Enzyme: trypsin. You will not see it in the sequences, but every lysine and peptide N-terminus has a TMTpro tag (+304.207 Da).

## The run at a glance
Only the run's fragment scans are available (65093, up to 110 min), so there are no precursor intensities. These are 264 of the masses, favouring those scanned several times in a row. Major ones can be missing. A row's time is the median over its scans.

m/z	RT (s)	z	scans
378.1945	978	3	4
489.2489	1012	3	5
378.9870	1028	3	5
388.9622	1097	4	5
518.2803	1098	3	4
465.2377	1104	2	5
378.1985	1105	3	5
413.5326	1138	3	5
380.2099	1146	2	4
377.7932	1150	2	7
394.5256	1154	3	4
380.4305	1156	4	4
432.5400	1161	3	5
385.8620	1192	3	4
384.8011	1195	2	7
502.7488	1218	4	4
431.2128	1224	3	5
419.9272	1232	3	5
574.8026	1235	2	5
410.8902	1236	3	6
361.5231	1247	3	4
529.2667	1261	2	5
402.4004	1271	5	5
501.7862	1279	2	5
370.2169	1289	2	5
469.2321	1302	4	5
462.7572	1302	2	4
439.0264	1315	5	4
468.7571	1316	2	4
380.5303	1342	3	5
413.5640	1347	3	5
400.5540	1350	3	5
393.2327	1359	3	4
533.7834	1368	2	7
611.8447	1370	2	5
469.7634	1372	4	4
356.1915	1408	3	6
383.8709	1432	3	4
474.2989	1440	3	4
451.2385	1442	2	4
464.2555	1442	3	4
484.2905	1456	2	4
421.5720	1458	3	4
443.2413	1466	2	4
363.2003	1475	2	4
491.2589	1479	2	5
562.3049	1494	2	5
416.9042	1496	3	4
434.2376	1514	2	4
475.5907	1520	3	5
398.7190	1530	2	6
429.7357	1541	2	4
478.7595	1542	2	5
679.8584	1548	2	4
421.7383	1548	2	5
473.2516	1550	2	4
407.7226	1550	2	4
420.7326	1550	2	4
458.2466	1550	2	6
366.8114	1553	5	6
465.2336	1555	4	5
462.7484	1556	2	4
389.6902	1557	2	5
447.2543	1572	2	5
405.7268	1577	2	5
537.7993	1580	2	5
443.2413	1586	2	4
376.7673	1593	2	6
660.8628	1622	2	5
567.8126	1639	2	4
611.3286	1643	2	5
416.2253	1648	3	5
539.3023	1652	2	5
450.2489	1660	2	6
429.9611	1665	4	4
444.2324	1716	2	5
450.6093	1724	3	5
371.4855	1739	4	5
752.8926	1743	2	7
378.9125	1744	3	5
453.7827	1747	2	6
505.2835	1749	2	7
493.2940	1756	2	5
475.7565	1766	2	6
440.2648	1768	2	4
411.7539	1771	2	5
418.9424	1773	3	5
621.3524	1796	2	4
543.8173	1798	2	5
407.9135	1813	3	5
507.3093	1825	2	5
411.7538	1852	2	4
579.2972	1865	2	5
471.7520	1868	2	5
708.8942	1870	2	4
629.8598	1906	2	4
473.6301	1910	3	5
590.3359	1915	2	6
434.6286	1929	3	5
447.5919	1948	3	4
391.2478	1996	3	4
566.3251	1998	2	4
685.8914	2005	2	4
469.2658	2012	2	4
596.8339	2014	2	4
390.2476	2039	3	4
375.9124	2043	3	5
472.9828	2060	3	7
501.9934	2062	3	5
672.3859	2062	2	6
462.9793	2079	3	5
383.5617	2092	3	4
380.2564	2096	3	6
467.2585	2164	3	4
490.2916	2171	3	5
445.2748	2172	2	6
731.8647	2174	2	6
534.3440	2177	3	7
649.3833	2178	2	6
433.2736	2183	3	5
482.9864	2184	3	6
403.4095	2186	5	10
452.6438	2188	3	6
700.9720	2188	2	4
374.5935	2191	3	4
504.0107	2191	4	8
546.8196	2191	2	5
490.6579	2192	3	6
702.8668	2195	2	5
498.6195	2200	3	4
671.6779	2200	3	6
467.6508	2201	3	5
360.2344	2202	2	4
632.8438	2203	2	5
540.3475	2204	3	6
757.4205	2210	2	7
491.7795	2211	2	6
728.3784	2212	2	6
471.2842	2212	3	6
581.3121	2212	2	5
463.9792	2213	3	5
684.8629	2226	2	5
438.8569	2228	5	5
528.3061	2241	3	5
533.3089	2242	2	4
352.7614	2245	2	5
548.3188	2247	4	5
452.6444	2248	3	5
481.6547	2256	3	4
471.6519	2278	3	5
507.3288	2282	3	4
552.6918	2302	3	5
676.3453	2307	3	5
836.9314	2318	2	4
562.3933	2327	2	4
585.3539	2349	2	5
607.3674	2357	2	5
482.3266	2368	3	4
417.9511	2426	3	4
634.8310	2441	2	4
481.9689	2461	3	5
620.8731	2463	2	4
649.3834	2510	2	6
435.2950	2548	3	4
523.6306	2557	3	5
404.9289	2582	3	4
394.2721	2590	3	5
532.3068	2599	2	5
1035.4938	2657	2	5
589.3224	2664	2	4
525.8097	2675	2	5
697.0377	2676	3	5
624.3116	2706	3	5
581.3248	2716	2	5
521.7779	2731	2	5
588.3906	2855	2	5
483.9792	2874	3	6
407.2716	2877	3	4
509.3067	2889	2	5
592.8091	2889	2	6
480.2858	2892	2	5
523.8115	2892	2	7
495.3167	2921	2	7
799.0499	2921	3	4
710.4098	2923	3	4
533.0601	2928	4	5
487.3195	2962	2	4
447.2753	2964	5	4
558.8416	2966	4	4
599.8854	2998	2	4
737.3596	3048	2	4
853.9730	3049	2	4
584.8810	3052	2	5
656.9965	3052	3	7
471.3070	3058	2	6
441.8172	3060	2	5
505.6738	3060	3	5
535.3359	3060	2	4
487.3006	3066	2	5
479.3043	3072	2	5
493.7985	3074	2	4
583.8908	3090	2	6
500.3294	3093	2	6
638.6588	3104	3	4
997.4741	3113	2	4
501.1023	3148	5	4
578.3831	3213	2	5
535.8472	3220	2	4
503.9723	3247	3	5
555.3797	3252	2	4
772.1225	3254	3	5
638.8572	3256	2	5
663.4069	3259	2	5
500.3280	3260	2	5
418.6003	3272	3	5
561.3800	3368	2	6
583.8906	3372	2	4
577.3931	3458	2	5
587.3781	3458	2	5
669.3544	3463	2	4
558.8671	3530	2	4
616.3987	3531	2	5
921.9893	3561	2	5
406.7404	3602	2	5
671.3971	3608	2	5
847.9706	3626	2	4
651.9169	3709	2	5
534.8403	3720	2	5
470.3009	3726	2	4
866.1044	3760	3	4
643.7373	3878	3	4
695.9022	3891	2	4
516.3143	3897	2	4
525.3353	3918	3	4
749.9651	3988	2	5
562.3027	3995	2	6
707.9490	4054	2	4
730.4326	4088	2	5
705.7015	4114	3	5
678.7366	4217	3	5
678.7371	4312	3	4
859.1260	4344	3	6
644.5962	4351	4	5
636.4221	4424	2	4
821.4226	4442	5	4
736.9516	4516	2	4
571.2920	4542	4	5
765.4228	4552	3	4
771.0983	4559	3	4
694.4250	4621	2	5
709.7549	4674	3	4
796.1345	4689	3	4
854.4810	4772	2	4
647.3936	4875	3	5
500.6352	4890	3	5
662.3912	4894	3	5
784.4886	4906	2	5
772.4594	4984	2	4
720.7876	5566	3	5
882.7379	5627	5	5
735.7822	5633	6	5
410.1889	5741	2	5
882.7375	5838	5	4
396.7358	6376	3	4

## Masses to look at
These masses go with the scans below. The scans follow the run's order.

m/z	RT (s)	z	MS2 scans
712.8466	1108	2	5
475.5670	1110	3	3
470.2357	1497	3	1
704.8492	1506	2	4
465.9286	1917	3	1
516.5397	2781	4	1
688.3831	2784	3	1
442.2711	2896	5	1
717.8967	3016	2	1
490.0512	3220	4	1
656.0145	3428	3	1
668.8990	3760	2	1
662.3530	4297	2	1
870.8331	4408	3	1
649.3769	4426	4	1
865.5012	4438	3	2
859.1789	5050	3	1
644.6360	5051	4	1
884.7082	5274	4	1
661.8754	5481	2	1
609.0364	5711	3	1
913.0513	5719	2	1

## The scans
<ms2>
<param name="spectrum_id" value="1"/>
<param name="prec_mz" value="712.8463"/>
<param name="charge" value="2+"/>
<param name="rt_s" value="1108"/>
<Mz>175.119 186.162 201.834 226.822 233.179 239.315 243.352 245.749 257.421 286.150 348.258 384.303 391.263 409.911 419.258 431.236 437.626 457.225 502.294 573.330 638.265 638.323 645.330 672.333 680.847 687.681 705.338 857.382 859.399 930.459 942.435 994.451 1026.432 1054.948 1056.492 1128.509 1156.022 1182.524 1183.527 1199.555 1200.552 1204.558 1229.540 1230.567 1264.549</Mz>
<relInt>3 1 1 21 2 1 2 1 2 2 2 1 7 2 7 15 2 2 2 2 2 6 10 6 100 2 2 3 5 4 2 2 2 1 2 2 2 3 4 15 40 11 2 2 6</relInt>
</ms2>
Peak labels:
- 175.12: y1
- 431.24: y3
- 859.40: y7
- 419.26: b1
- 994.45: b6
- 286.15: y2-NH3
- 942.44: y8-CH4SO
- 502.29: b2-CH4SO
- 573.33: b3-CH4SO
- 930.46: b6-CH4SO
- 391.26: a1
- 680.85: p-CH4SO 2+
ID: NM[+15.9949]AQNDQQR
Certainty: highly likely

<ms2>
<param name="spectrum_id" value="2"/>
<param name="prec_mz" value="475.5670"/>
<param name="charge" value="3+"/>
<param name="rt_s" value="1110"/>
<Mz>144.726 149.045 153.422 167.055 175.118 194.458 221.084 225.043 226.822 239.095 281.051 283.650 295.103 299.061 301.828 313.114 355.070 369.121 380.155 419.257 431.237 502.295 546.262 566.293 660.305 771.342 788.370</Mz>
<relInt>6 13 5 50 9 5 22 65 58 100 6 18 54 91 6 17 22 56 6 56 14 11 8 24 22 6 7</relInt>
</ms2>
Same neutral mass as scan 1, in a different charge state and at about the same time. Recurring here: that scan's b1, y1 and y3.
Peak labels:
- 175.12: y1
- 431.24: y3
- 546.26: y4
- 660.31: y5
- 788.37: y6
- 419.26: b1
- 566.29: b2
- 771.34: y6-NH3
- 502.30: b2-CH4SO
ID: NM[+15.9949]AQNDQQR
Certainty: almost certain

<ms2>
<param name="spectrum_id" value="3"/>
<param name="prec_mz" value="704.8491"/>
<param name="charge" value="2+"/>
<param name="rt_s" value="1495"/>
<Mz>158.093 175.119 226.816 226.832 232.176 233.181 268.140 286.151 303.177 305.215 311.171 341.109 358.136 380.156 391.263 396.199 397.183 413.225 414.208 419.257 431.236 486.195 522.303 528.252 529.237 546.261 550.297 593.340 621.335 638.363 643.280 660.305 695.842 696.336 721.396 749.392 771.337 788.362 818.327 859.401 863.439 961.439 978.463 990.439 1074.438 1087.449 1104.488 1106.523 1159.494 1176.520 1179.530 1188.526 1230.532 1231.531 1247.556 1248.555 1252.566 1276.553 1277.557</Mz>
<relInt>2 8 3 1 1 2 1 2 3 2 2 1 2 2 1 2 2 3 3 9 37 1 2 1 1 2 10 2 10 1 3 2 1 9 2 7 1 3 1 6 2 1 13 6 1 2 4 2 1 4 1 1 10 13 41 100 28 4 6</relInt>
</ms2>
Against scan 1, this peptide measures about 15.99 Da lighter. Shared peaks include that scan's b1, y1, y3 and y7. Moved by the same mass: that scan's b6 to 978.46.
Peak labels:
- 175.12: y1
- 303.18: y2
- 431.24: y3
- 546.26: y4
- 660.31: y5
- 788.36: y6
- 859.40: y7
- 990.44: y8
- 419.26: b1
- 550.30: b2
- 621.34: b3
- 749.39: b4
- 863.44: b5
- 978.46: b6
- 1106.52: b7
- 158.09: y1-NH3
- 286.15: y2-NH3
- 413.23: y3-H2O
- 414.21: y3-NH3
- 528.25: y4-H2O
- 529.24: y4-NH3
- 643.28: y5-NH3
- 771.34: y6-NH3
- 961.44: b6-NH3
- 391.26: a1
- 522.30: a2
- 593.34: a3
- 721.40: a4
- 695.84: p-H2O 2+
- 696.34: p-NH3 2+
- 358.14: internal QND
- 486.20: internal QNDQ
- 305.22: whole tag
ID: NMAQNDQQR
Certainty: almost certain

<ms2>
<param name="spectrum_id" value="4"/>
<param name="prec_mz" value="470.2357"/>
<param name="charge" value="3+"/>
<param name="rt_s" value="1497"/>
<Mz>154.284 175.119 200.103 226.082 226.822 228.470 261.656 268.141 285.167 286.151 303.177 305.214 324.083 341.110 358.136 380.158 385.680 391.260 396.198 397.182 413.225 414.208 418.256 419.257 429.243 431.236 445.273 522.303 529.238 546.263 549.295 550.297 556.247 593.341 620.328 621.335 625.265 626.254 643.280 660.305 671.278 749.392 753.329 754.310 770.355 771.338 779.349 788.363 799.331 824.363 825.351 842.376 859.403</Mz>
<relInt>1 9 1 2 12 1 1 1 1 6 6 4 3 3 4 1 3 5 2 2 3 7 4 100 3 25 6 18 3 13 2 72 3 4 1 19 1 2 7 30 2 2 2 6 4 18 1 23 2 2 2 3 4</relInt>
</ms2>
The same neutral mass as scan 3, at another charge and at about the same time. The peaks in common include that scan's b4, y1, y2, y3, y4, y5, y6 and y7.
Peak labels:
- 175.12: y1
- 303.18: y2
- 431.24: y3
- 546.26: y4
- 660.31: y5
- 788.36: y6
- 859.40: y7
- 419.26: b1
- 550.30: b2
- 621.34: b3
- 749.39: b4
- 285.17: y2-H2O
- 286.15: y2-NH3
- 413.23: y3-H2O
- 414.21: y3-NH3
- 529.24: y4-NH3
- 643.28: y5-NH3
- 770.36: y6-H2O
- 771.34: y6-NH3
- 385.68: y6-H2O 2+
- 842.38: y7-NH3
- 391.26: a1
- 522.30: a2
- 593.34: a3
- 200.10: internal AQ
- 358.14: internal QND
- 305.21: whole tag
ID: NMAQNDQQR
Certainty: almost certain

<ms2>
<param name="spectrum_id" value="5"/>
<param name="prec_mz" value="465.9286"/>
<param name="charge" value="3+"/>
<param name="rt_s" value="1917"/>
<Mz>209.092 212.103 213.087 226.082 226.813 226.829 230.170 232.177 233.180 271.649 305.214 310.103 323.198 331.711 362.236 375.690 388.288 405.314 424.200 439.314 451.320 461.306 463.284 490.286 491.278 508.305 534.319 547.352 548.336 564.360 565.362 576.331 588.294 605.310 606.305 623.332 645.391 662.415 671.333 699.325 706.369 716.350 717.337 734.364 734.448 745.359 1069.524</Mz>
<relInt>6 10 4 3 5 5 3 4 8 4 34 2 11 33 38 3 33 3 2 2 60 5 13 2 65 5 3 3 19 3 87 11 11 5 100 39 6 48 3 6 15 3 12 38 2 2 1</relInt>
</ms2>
Peak labels:
- 451.32: y1
- 565.36: y2
- 662.42: y3
- 331.71: y3 2+
- 362.24: b1
- 491.28: b2
- 606.31: b3
- 734.36: b4
- 547.35: y2-H2O
- 548.34: y2-NH3
- 645.39: y3-NH3
- 323.20: y3-NH3 2+
- 588.29: b3-H2O
- 716.35: b4-H2O
- 717.34: b4-NH3
- 463.28: a2
- 706.37: a4
- 212.10: internal PN
- 305.21: whole tag
ID: GEDQPNK
Certainty: almost certain

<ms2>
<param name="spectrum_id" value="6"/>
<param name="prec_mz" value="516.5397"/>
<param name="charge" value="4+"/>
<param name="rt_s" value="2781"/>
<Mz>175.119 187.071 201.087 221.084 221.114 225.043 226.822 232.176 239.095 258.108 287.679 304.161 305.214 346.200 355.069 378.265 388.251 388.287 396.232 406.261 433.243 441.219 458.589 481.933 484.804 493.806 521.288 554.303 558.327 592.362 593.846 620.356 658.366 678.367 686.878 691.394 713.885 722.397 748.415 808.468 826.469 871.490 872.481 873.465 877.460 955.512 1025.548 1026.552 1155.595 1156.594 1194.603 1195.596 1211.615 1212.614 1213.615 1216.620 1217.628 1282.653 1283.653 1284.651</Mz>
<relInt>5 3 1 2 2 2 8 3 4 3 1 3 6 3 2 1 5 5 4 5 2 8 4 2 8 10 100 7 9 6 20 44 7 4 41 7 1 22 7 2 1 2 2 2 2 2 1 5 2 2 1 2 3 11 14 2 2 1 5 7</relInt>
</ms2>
Peak labels:
- 175.12: y1
- 304.16: y2
- 441.22: y3
- 221.11: y3 2+
- 554.30: y4
- 493.81: y5 2+
- 558.33: y6 2+
- 593.85: y7 2+
- 396.23: y7 3+
- 658.37: y8 2+
- 686.88: y9 2+
- 722.40: y10 2+
- 481.93: y10 3+
- 406.26: b1
- 521.29: b2
- 620.36: b3
- 691.39: b4
- 748.42: b5
- 877.46: b6
- 484.80: y5-H2O 2+
- 678.37: y9-NH3 2+
- 713.89: y10-NH3 2+
- 871.49: b11-H2O 2+
- 378.27: a1
- 592.36: a3
- 187.07: internal GE
- 201.09: internal EA
- 258.11: internal AGE
- 305.21: whole tag
ID: TDVAGEAEKLHER
Certainty: almost certain

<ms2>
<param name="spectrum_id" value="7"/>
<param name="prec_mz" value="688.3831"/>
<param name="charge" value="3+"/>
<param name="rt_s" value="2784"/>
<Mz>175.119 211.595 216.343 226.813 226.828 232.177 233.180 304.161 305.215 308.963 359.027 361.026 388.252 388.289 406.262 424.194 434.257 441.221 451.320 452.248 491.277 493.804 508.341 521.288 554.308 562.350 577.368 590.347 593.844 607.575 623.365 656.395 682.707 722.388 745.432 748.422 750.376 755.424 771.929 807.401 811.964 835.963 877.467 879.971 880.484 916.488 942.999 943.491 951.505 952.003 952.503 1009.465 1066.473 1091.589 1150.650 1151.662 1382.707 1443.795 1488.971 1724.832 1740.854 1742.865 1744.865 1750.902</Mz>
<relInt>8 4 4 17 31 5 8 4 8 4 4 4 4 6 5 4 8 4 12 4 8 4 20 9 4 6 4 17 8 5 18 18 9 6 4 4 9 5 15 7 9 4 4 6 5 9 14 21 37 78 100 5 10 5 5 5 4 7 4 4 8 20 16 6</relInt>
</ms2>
Same neutral mass as scan 6, in a different charge state and at about the same time. Recurring here: scan 6's b6, y1, y2, y3, y4, y5 2+, y7 2+ and y10 2+.
Peak labels:
- 175.12: y1
- 304.16: y2
- 441.22: y3
- 554.31: y4
- 493.80: y5 2+
- 593.84: y7 2+
- 1443.80: y10
- 722.39: y10 2+
- 771.93: y11 2+
- 406.26: b1
- 521.29: b2
- 748.42: b5
- 877.47: b6
- 755.42: b9 2+
- 811.96: b10 2+
- 880.48: b11 2+
- 424.19: y3-NH3
- 682.71: p-NH3 3+
- 305.22: whole tag
ID: TDVAGEAEKLHER
Certainty: almost certain

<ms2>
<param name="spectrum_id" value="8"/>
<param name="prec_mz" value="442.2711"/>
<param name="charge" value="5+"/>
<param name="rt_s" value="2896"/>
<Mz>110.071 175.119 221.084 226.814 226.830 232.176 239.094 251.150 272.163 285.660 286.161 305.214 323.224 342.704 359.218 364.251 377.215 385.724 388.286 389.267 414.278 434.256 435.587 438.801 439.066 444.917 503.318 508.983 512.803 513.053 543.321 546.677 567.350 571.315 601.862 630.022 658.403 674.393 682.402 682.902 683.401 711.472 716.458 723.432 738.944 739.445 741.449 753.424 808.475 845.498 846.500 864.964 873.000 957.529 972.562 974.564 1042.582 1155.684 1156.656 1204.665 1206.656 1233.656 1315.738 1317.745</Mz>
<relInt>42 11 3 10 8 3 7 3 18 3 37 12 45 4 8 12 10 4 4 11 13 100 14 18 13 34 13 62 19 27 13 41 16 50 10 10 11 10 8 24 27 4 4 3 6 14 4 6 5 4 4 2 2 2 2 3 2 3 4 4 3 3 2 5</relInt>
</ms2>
Peak labels: no assignments
ID: not identified

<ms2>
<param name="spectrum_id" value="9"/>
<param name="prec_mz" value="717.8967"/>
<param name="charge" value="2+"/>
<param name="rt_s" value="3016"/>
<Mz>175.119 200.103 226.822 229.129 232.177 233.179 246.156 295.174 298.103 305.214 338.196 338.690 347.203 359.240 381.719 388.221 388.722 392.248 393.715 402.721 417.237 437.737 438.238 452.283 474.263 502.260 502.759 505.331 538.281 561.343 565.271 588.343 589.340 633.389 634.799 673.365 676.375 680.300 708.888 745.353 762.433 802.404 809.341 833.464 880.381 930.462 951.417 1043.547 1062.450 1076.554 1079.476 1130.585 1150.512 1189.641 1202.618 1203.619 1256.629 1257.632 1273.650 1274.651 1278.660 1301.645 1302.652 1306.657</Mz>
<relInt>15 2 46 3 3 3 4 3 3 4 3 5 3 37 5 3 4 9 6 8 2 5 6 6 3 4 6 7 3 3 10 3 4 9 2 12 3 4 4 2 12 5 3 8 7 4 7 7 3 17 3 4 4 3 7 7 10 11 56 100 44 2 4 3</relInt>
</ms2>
Peak labels:
- 175.12: y1
- 246.16: y2
- 359.24: y3
- 474.26: y4
- 673.37: y6
- 802.40: y7
- 930.46: y8
- 1043.55: y9
- 392.25: b1
- 505.33: b2
- 633.39: b3
- 762.43: b4
- 833.46: b5
- 1076.55: b7
- 1189.64: b8
- 229.13: y2-NH3
- 708.89: p-H2O 2+
- 305.21: whole tag
ID: SLQEAQDIAR
Certainty: almost certain

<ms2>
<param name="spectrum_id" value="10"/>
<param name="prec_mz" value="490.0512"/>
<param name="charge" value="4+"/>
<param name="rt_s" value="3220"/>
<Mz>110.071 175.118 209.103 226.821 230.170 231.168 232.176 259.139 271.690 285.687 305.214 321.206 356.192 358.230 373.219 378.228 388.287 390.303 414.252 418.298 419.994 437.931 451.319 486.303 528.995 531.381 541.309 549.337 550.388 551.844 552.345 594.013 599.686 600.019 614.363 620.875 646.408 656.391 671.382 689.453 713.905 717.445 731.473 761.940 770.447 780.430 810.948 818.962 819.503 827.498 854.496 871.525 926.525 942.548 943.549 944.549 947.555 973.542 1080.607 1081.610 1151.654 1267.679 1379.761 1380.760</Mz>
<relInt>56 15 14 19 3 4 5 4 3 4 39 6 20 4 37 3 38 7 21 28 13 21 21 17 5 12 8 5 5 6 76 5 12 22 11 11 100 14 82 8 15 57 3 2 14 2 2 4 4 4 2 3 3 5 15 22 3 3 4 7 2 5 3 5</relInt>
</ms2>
Peak labels:
- 175.12: y1
- 373.22: y3
- 486.30: y4
- 614.36: y5
- 671.38: y6
- 552.35: y7 2+
- 620.88: y8 2+
- 414.25: y8 3+
- 656.39: y9 2+
- 437.93: y9 3+
- 713.91: y10 2+
- 770.45: y11 2+
- 418.30: b1
- 531.38: b2
- 646.41: b3
- 717.45: b4
- 854.50: b5
- 529.00: b9 3+
- 259.14: y2-NH3
- 356.19: y3-NH3
- 761.94: y11-NH3 2+
- 390.30: a1
- 689.45: a4
- 209.10: internal AH
- 731.47: internal KGQL
- 110.07: H immonium
- 305.21: whole tag
ID: LLDAHKGQLPTR
Certainty: almost certain

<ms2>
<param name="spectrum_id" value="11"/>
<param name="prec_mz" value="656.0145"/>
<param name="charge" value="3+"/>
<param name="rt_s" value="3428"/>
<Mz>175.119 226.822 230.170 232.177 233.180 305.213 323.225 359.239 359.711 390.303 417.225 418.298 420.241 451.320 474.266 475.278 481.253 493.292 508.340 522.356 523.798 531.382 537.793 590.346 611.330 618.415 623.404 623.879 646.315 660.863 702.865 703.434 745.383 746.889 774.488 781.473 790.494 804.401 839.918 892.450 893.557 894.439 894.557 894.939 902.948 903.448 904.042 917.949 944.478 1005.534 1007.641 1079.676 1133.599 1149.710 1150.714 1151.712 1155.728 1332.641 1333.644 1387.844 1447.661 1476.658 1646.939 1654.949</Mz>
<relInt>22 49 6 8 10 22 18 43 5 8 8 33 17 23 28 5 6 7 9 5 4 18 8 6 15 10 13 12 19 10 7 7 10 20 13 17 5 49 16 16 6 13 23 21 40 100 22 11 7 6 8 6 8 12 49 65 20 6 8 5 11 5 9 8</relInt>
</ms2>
Peak labels:
- 175.12: y1
- 359.24: y3
- 474.27: y4
- 646.32: y6
- 745.38: y7
- 892.45: y8
- 1005.53: y9
- 1133.60: y10
- 702.87: y12 2+
- 359.71: b3 2+
- 417.23: b4 2+
- 481.25: b5 2+
- 537.79: b6 2+
- 611.33: b7 2+
- 660.86: b8 2+
- 746.89: b10 2+
- 804.40: b11 2+
- 839.92: b12 2+
- 944.48: b5-NH3
- 305.21: whole tag
ID: QERDQLFVGDDAIR
Certainty: almost certain
Probably mixed in: IISATAK (2+, m/z 656.43): y1 451.32, y2 522.36, b2 531.38, b3 618.42, y3 623.40, y5 781.47, b5 790.49, y6 894.56

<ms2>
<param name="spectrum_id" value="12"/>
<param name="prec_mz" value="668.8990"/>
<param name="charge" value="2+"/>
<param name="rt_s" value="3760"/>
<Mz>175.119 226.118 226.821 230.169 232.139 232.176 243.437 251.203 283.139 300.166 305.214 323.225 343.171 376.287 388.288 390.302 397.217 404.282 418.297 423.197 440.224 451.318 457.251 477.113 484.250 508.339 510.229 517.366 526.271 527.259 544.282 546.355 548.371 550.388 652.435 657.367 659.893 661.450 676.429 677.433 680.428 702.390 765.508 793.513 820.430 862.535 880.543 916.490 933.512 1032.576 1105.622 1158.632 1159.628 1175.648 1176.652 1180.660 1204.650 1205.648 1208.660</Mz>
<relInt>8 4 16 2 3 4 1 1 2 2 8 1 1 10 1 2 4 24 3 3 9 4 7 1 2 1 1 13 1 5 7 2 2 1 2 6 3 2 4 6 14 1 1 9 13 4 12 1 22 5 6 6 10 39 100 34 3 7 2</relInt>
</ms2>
Peak labels:
- 175.12: y1
- 232.14: y2
- 457.25: y4
- 544.28: y5
- 657.37: y6
- 820.43: y7
- 933.51: y8
- 404.28: b1
- 517.37: b2
- 680.43: b3
- 793.51: b4
- 880.54: b5
- 343.17: y3-NH3
- 440.22: y4-NH3
- 526.27: y5-H2O
- 527.26: y5-NH3
- 916.49: y8-NH3
- 862.54: b5-H2O
- 376.29: a1
- 652.44: a3
- 659.89: p-H2O 2+
- 283.14: internal PQG
- 305.21: whole tag
ID: VIYLSPQGR
Certainty: almost certain

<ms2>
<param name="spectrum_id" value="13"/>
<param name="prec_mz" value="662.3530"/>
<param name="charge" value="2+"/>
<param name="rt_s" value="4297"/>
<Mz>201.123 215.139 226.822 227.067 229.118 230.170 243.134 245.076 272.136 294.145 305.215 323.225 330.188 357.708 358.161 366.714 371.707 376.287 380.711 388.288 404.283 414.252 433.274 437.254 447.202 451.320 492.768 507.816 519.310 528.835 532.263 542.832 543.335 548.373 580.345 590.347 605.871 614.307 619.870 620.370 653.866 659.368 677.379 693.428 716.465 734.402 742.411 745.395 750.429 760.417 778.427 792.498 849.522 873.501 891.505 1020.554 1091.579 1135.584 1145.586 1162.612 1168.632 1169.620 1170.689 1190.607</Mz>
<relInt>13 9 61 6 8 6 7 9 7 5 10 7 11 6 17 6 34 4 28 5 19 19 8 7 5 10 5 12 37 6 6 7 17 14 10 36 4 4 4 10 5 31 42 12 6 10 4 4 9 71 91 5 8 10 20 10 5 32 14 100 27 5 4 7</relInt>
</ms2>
Peak labels:
- 404.28: b1
- 519.31: b2
- 590.35: b3
- 677.38: b4
- 778.43: b5
- 891.51: b6
- 1020.55: b7
- 1135.58: b8
- 659.37: b4-H2O
- 760.42: b5-H2O
- 873.50: b6-H2O
- 376.29: a1
- 750.43: a5
- 358.16: internal LED
- 305.22: whole tag
ID: VDASTLEDLG
Certainty: almost certain
Probably mixed in: QFIVGWNR (2+, m/z 662.38): y4 532.26, b2 580.35, b3 693.43, b4 792.50, b5 849.52

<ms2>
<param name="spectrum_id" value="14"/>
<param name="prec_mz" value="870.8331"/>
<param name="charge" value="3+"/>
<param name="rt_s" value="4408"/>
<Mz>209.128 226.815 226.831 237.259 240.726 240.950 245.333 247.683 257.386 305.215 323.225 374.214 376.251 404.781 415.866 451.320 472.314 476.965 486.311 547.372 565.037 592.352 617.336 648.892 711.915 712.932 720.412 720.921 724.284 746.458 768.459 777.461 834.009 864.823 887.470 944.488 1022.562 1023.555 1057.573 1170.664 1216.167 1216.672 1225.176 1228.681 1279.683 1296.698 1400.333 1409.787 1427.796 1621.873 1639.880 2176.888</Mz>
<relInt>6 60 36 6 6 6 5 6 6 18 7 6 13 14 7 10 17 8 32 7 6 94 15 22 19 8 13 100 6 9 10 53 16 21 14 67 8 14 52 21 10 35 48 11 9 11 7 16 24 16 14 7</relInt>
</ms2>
Peak labels: no assignments
ID: no reliable match

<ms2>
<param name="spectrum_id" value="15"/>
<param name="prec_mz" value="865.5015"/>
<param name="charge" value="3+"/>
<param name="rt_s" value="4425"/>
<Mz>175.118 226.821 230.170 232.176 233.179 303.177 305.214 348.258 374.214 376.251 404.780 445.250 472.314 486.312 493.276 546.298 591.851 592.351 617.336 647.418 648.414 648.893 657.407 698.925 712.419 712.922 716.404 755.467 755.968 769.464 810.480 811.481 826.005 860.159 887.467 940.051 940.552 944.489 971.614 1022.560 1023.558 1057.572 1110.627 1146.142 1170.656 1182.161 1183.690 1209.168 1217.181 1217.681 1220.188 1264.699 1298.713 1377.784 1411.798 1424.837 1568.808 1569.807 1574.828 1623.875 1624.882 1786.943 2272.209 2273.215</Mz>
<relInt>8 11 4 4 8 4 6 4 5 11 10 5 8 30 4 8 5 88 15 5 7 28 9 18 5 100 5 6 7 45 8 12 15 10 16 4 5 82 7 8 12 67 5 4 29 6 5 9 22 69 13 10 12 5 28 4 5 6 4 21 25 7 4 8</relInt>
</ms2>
Peak labels:
- 175.12: y1
- 303.18: y3
- 374.21: y4
- 445.25: y5
- 546.30: y6
- 617.34: y7
- 716.40: y8
- 887.47: y10
- 944.49: y11
- 1057.57: y12
- 1170.66: y13
- 1298.71: y14
- 1411.80: y15
- 1623.88: y17
- 1786.94: y18
- 376.25: b1
- 404.78: b2 2+
- 971.61: b3
- 486.31: b3 2+
- 1183.69: b5
- 592.35: b5 2+
- 648.89: b6 2+
- 1424.84: b7
- 712.92: b7 2+
- 769.46: b8 2+
- 826.01: b9 2+
- 940.05: b12 2+
- 348.26: a1
- 305.21: whole tag
- 940.55: b12 2+ isotope
- 1624.88: y17 isotope
ID: AKYPDLQIIGGNVATAAGAR
Certainty: almost certain

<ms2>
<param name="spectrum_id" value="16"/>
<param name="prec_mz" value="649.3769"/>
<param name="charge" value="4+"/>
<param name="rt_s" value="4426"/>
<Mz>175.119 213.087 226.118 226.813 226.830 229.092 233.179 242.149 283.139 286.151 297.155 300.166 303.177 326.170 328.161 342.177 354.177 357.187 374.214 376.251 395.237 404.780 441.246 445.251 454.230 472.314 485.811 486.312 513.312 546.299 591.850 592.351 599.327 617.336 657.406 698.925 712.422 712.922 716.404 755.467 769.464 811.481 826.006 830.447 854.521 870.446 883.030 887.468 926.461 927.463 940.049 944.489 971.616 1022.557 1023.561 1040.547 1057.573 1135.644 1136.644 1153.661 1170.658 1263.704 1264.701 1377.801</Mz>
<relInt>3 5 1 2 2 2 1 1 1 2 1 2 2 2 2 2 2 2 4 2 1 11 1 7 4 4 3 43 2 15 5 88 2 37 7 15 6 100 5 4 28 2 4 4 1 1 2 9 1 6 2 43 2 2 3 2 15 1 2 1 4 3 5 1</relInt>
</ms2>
Same neutral mass as scan 15, in a different charge state and at about the same time. Recurring here: scan 15's y5, y6, y7, y8, y10, y11, y12 and y13.
Peak labels:
- 175.12: y1
- 303.18: y3
- 374.21: y4
- 445.25: y5
- 546.30: y6
- 617.34: y7
- 716.40: y8
- 830.45: y9
- 887.47: y10
- 944.49: y11
- 1057.57: y12
- 1170.66: y13
- 376.25: b1
- 404.78: b2 2+
- 971.62: b3
- 486.31: b3 2+
- 592.35: b5 2+
- 712.92: b7 2+
- 769.46: b8 2+
- 826.01: b9 2+
- 854.52: b10 2+
- 883.03: b11 2+
- 940.05: b12 2+
- 286.15: y3-NH3
- 357.19: y4-NH3
- 599.33: y7-H2O
- 300.17: y7-H2O 2+
- 870.45: y10-NH3
- 927.46: y11-NH3
- 1040.55: y12-NH3
- 213.09: internal PD
- 229.09: internal GGN
- 242.15: internal LQ
- 326.17: internal PDL
- 328.16: internal GGNV
- 342.18: internal IGGN
- 454.23: internal PDLQ
ID: AKYPDLQIIGGNVATAAGAR
Certainty: almost certain

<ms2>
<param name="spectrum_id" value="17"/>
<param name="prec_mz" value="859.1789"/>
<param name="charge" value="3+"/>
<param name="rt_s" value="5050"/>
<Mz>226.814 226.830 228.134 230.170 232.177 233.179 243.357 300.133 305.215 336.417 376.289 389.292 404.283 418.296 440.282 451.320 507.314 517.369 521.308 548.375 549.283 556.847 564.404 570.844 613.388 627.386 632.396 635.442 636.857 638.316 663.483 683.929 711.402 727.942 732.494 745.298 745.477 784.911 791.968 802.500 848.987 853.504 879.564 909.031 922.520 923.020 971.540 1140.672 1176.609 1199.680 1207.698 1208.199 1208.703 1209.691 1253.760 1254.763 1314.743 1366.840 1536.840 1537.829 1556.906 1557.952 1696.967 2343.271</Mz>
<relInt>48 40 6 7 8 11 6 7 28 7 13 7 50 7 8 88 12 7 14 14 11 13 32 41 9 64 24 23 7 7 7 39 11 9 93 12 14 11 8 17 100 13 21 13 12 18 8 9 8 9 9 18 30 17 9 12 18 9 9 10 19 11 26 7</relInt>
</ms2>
Peak labels:
- 451.32: y1
- 564.40: y2
- 635.44: y3
- 732.49: y4
- 879.56: y5
- 440.28: y5 2+
- 1209.69: y8
- 521.31: b7 2+
- 1140.67: b8
- 570.84: b8 2+
- 1253.76: b9
- 627.39: b9 2+
- 1366.84: b10
- 683.93: b10 2+
- 1696.97: b13
- 848.99: b13 2+
- 922.52: b14 2+
- 853.50: p-NH3 3+
- 228.13: internal NL
- 305.22: whole tag
- 923.02: b14 2+ isotope
- 1254.76: b9 isotope
ID: GARPQNLVLLSQDFPALK
Certainty: almost certain

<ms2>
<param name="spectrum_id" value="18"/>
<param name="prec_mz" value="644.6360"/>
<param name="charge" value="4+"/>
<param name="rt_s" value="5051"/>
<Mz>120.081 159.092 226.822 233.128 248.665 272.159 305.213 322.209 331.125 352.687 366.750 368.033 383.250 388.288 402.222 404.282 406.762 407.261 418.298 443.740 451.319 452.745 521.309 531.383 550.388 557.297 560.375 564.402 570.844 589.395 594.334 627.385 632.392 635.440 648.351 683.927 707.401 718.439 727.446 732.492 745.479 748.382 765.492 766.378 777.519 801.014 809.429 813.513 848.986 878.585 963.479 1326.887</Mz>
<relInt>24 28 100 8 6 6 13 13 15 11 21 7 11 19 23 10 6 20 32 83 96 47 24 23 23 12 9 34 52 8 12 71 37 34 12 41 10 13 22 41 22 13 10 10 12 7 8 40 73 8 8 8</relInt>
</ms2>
Same neutral mass as scan 17, at another charge and at about the same time. The peaks in common include scan 17's b8 2+, b9 2+, b10 2+, b13 2+, y1, y2, y3 and y4.
Peak labels:
- 451.32: y1
- 564.40: y2
- 635.44: y3
- 732.49: y4
- 366.75: y4 2+
- 521.31: b7 2+
- 570.84: b8 2+
- 627.39: b9 2+
- 683.93: b10 2+
- 727.45: b11 2+
- 848.99: b13 2+
- 331.13: internal SQD
- 120.08: F immonium
- 305.21: whole tag
ID: GARPQNLVLLSQDFPALK
Certainty: almost certain

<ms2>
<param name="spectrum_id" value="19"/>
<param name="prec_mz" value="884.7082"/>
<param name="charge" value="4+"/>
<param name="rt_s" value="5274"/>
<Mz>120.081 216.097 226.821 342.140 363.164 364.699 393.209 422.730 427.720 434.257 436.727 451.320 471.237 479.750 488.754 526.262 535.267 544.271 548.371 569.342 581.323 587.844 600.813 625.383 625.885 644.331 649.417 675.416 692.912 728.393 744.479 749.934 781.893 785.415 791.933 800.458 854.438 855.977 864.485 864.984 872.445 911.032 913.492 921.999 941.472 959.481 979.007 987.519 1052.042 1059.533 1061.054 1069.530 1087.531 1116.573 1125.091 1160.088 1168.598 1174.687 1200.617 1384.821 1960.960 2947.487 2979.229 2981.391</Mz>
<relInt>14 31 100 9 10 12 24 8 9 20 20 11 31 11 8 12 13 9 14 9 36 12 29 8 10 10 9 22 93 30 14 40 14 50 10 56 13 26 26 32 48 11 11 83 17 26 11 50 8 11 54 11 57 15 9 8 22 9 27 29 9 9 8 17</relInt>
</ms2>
Peak labels:
- 744.48: y3
- 1174.69: y7
- 587.84: y7 2+
- 1384.82: y9
- 692.91: y9 2+
- 749.93: y10 2+
- 800.46: y11 2+
- 864.49: y12 2+
- 922.00: y13 2+
- 987.52: y14 2+
- 1061.05: y15 2+
- 1125.09: y16 2+
- 1168.60: y17 2+
- 434.26: b1
- 581.32: b2
- 728.39: b3
- 785.42: b4
- 872.45: b5
- 959.48: b6
- 1087.53: b7
- 1200.62: b8
- 855.98: y12-NH3 2+
- 913.49: y13-NH3 2+
- 979.01: y14-NH3 2+
- 1052.04: y15-H2O 2+
- 1116.57: y16-NH3 2+
- 1160.09: y17-NH3 2+
- 854.44: b5-H2O
- 941.47: b6-H2O
- 1069.53: b7-H2O
- 1059.53: a7
- 216.10: internal SQ
- 363.16: internal SQF
- 120.08: F immonium
- 864.98: y12 2+ isotope
ID: EFFGSSQLSQFMDQTNPLSEITHKR
Certainty: almost certain

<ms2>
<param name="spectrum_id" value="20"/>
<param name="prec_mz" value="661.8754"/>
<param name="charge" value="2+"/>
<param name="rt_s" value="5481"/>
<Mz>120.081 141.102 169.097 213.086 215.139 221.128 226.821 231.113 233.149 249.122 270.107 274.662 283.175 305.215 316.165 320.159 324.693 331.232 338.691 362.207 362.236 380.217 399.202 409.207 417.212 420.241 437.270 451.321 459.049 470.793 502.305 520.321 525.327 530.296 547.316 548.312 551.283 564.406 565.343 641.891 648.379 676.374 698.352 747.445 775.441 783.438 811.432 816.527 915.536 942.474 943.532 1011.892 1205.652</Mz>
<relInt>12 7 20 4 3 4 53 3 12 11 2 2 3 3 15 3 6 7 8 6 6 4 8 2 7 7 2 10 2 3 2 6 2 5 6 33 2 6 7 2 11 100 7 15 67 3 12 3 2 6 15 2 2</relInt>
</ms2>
Peak labels:
- 233.15: y2
- 380.22: y3
- 362.24: b1
- 548.31: b2
- 676.37: b3
- 775.44: b4
- 943.53: b6
- 215.14: y2-H2O
- 362.21: y3-H2O
- 520.32: a2
- 648.38: a3
- 747.45: a4
- 915.54: a6
- 141.10: internal PA-CO
- 169.10: internal PA
- 221.13: internal FT-CO
- 231.11: internal FT-H2O
- 249.12: internal FT
- 316.17: internal PAF
- 320.16: internal AFT
- 417.21: internal PAFT
- 120.08: F immonium
- 305.22: whole tag
ID: GWQVPAFTL
Certainty: almost certain

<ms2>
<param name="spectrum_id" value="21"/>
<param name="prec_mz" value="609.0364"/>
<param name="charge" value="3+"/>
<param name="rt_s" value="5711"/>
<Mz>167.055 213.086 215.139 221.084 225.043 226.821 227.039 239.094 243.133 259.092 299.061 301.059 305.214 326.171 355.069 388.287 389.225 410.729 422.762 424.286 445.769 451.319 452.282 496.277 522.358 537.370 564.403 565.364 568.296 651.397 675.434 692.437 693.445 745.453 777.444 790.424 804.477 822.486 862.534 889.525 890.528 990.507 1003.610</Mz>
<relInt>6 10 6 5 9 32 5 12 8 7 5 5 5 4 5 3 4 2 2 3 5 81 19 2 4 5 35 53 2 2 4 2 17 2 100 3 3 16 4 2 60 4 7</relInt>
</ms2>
Peak labels:
- 451.32: y1
- 564.40: y2
- 693.45: y3
- 822.49: y4
- 452.28: b1
- 565.36: b2
- 777.44: b4
- 890.53: b5
- 1003.61: b6
- 675.43: y3-H2O
- 804.48: y4-H2O
- 424.29: a1
- 537.37: a2
- 862.53: a5
- 213.09: internal PD
- 215.14: internal LE-CO
- 243.13: internal LE
- 259.09: internal EE
- 326.17: internal LPD
- 568.30: internal PDLLE
- 305.21: whole tag
ID: FLPDLLEELK
Certainty: almost certain

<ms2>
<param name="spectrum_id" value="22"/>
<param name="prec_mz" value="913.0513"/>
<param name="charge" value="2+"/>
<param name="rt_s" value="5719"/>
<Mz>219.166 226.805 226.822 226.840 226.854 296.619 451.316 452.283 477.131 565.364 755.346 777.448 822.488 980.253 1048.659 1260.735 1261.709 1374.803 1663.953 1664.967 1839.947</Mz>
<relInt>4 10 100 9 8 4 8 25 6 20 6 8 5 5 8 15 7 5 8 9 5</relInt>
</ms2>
Same neutral mass as scan 21, at another charge and at about the same time. Shared peaks include that scan's b1, b2, b4, y1 and y4.
Peak labels:
- 451.32: y1
- 822.49: y4
- 1048.66: y6
- 1260.74: y8
- 452.28: b1
- 565.36: b2
- 777.45: b4
- 1261.71: b8
ID: FLPDLLEELK
Certainty: almost certain

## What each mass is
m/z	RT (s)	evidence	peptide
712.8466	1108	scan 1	NM[+15.9949]AQNDQQR
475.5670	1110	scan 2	NM[+15.9949]AQNDQQR
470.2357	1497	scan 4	NMAQNDQQR
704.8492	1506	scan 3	NMAQNDQQR
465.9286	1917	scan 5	GEDQPNK
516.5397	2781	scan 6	TDVAGEAEKLHER
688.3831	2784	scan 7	TDVAGEAEKLHER
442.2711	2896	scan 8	unknown
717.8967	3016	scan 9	SLQEAQDIAR
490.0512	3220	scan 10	LLDAHKGQLPTR
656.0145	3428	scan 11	QERDQLFVGDDAIR
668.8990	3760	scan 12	VIYLSPQGR
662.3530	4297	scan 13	VDASTLEDLG
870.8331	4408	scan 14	unknown
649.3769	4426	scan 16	AKYPDLQIIGGNVATAAGAR
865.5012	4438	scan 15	AKYPDLQIIGGNVATAAGAR
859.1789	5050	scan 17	GARPQNLVLLSQDFPALK
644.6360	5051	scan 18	GARPQNLVLLSQDFPALK
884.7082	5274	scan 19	EFFGSSQLSQFMDQTNPLSEITHKR
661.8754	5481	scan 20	GWQVPAFTL
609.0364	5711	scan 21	FLPDLLEELK
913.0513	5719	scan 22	FLPDLLEELK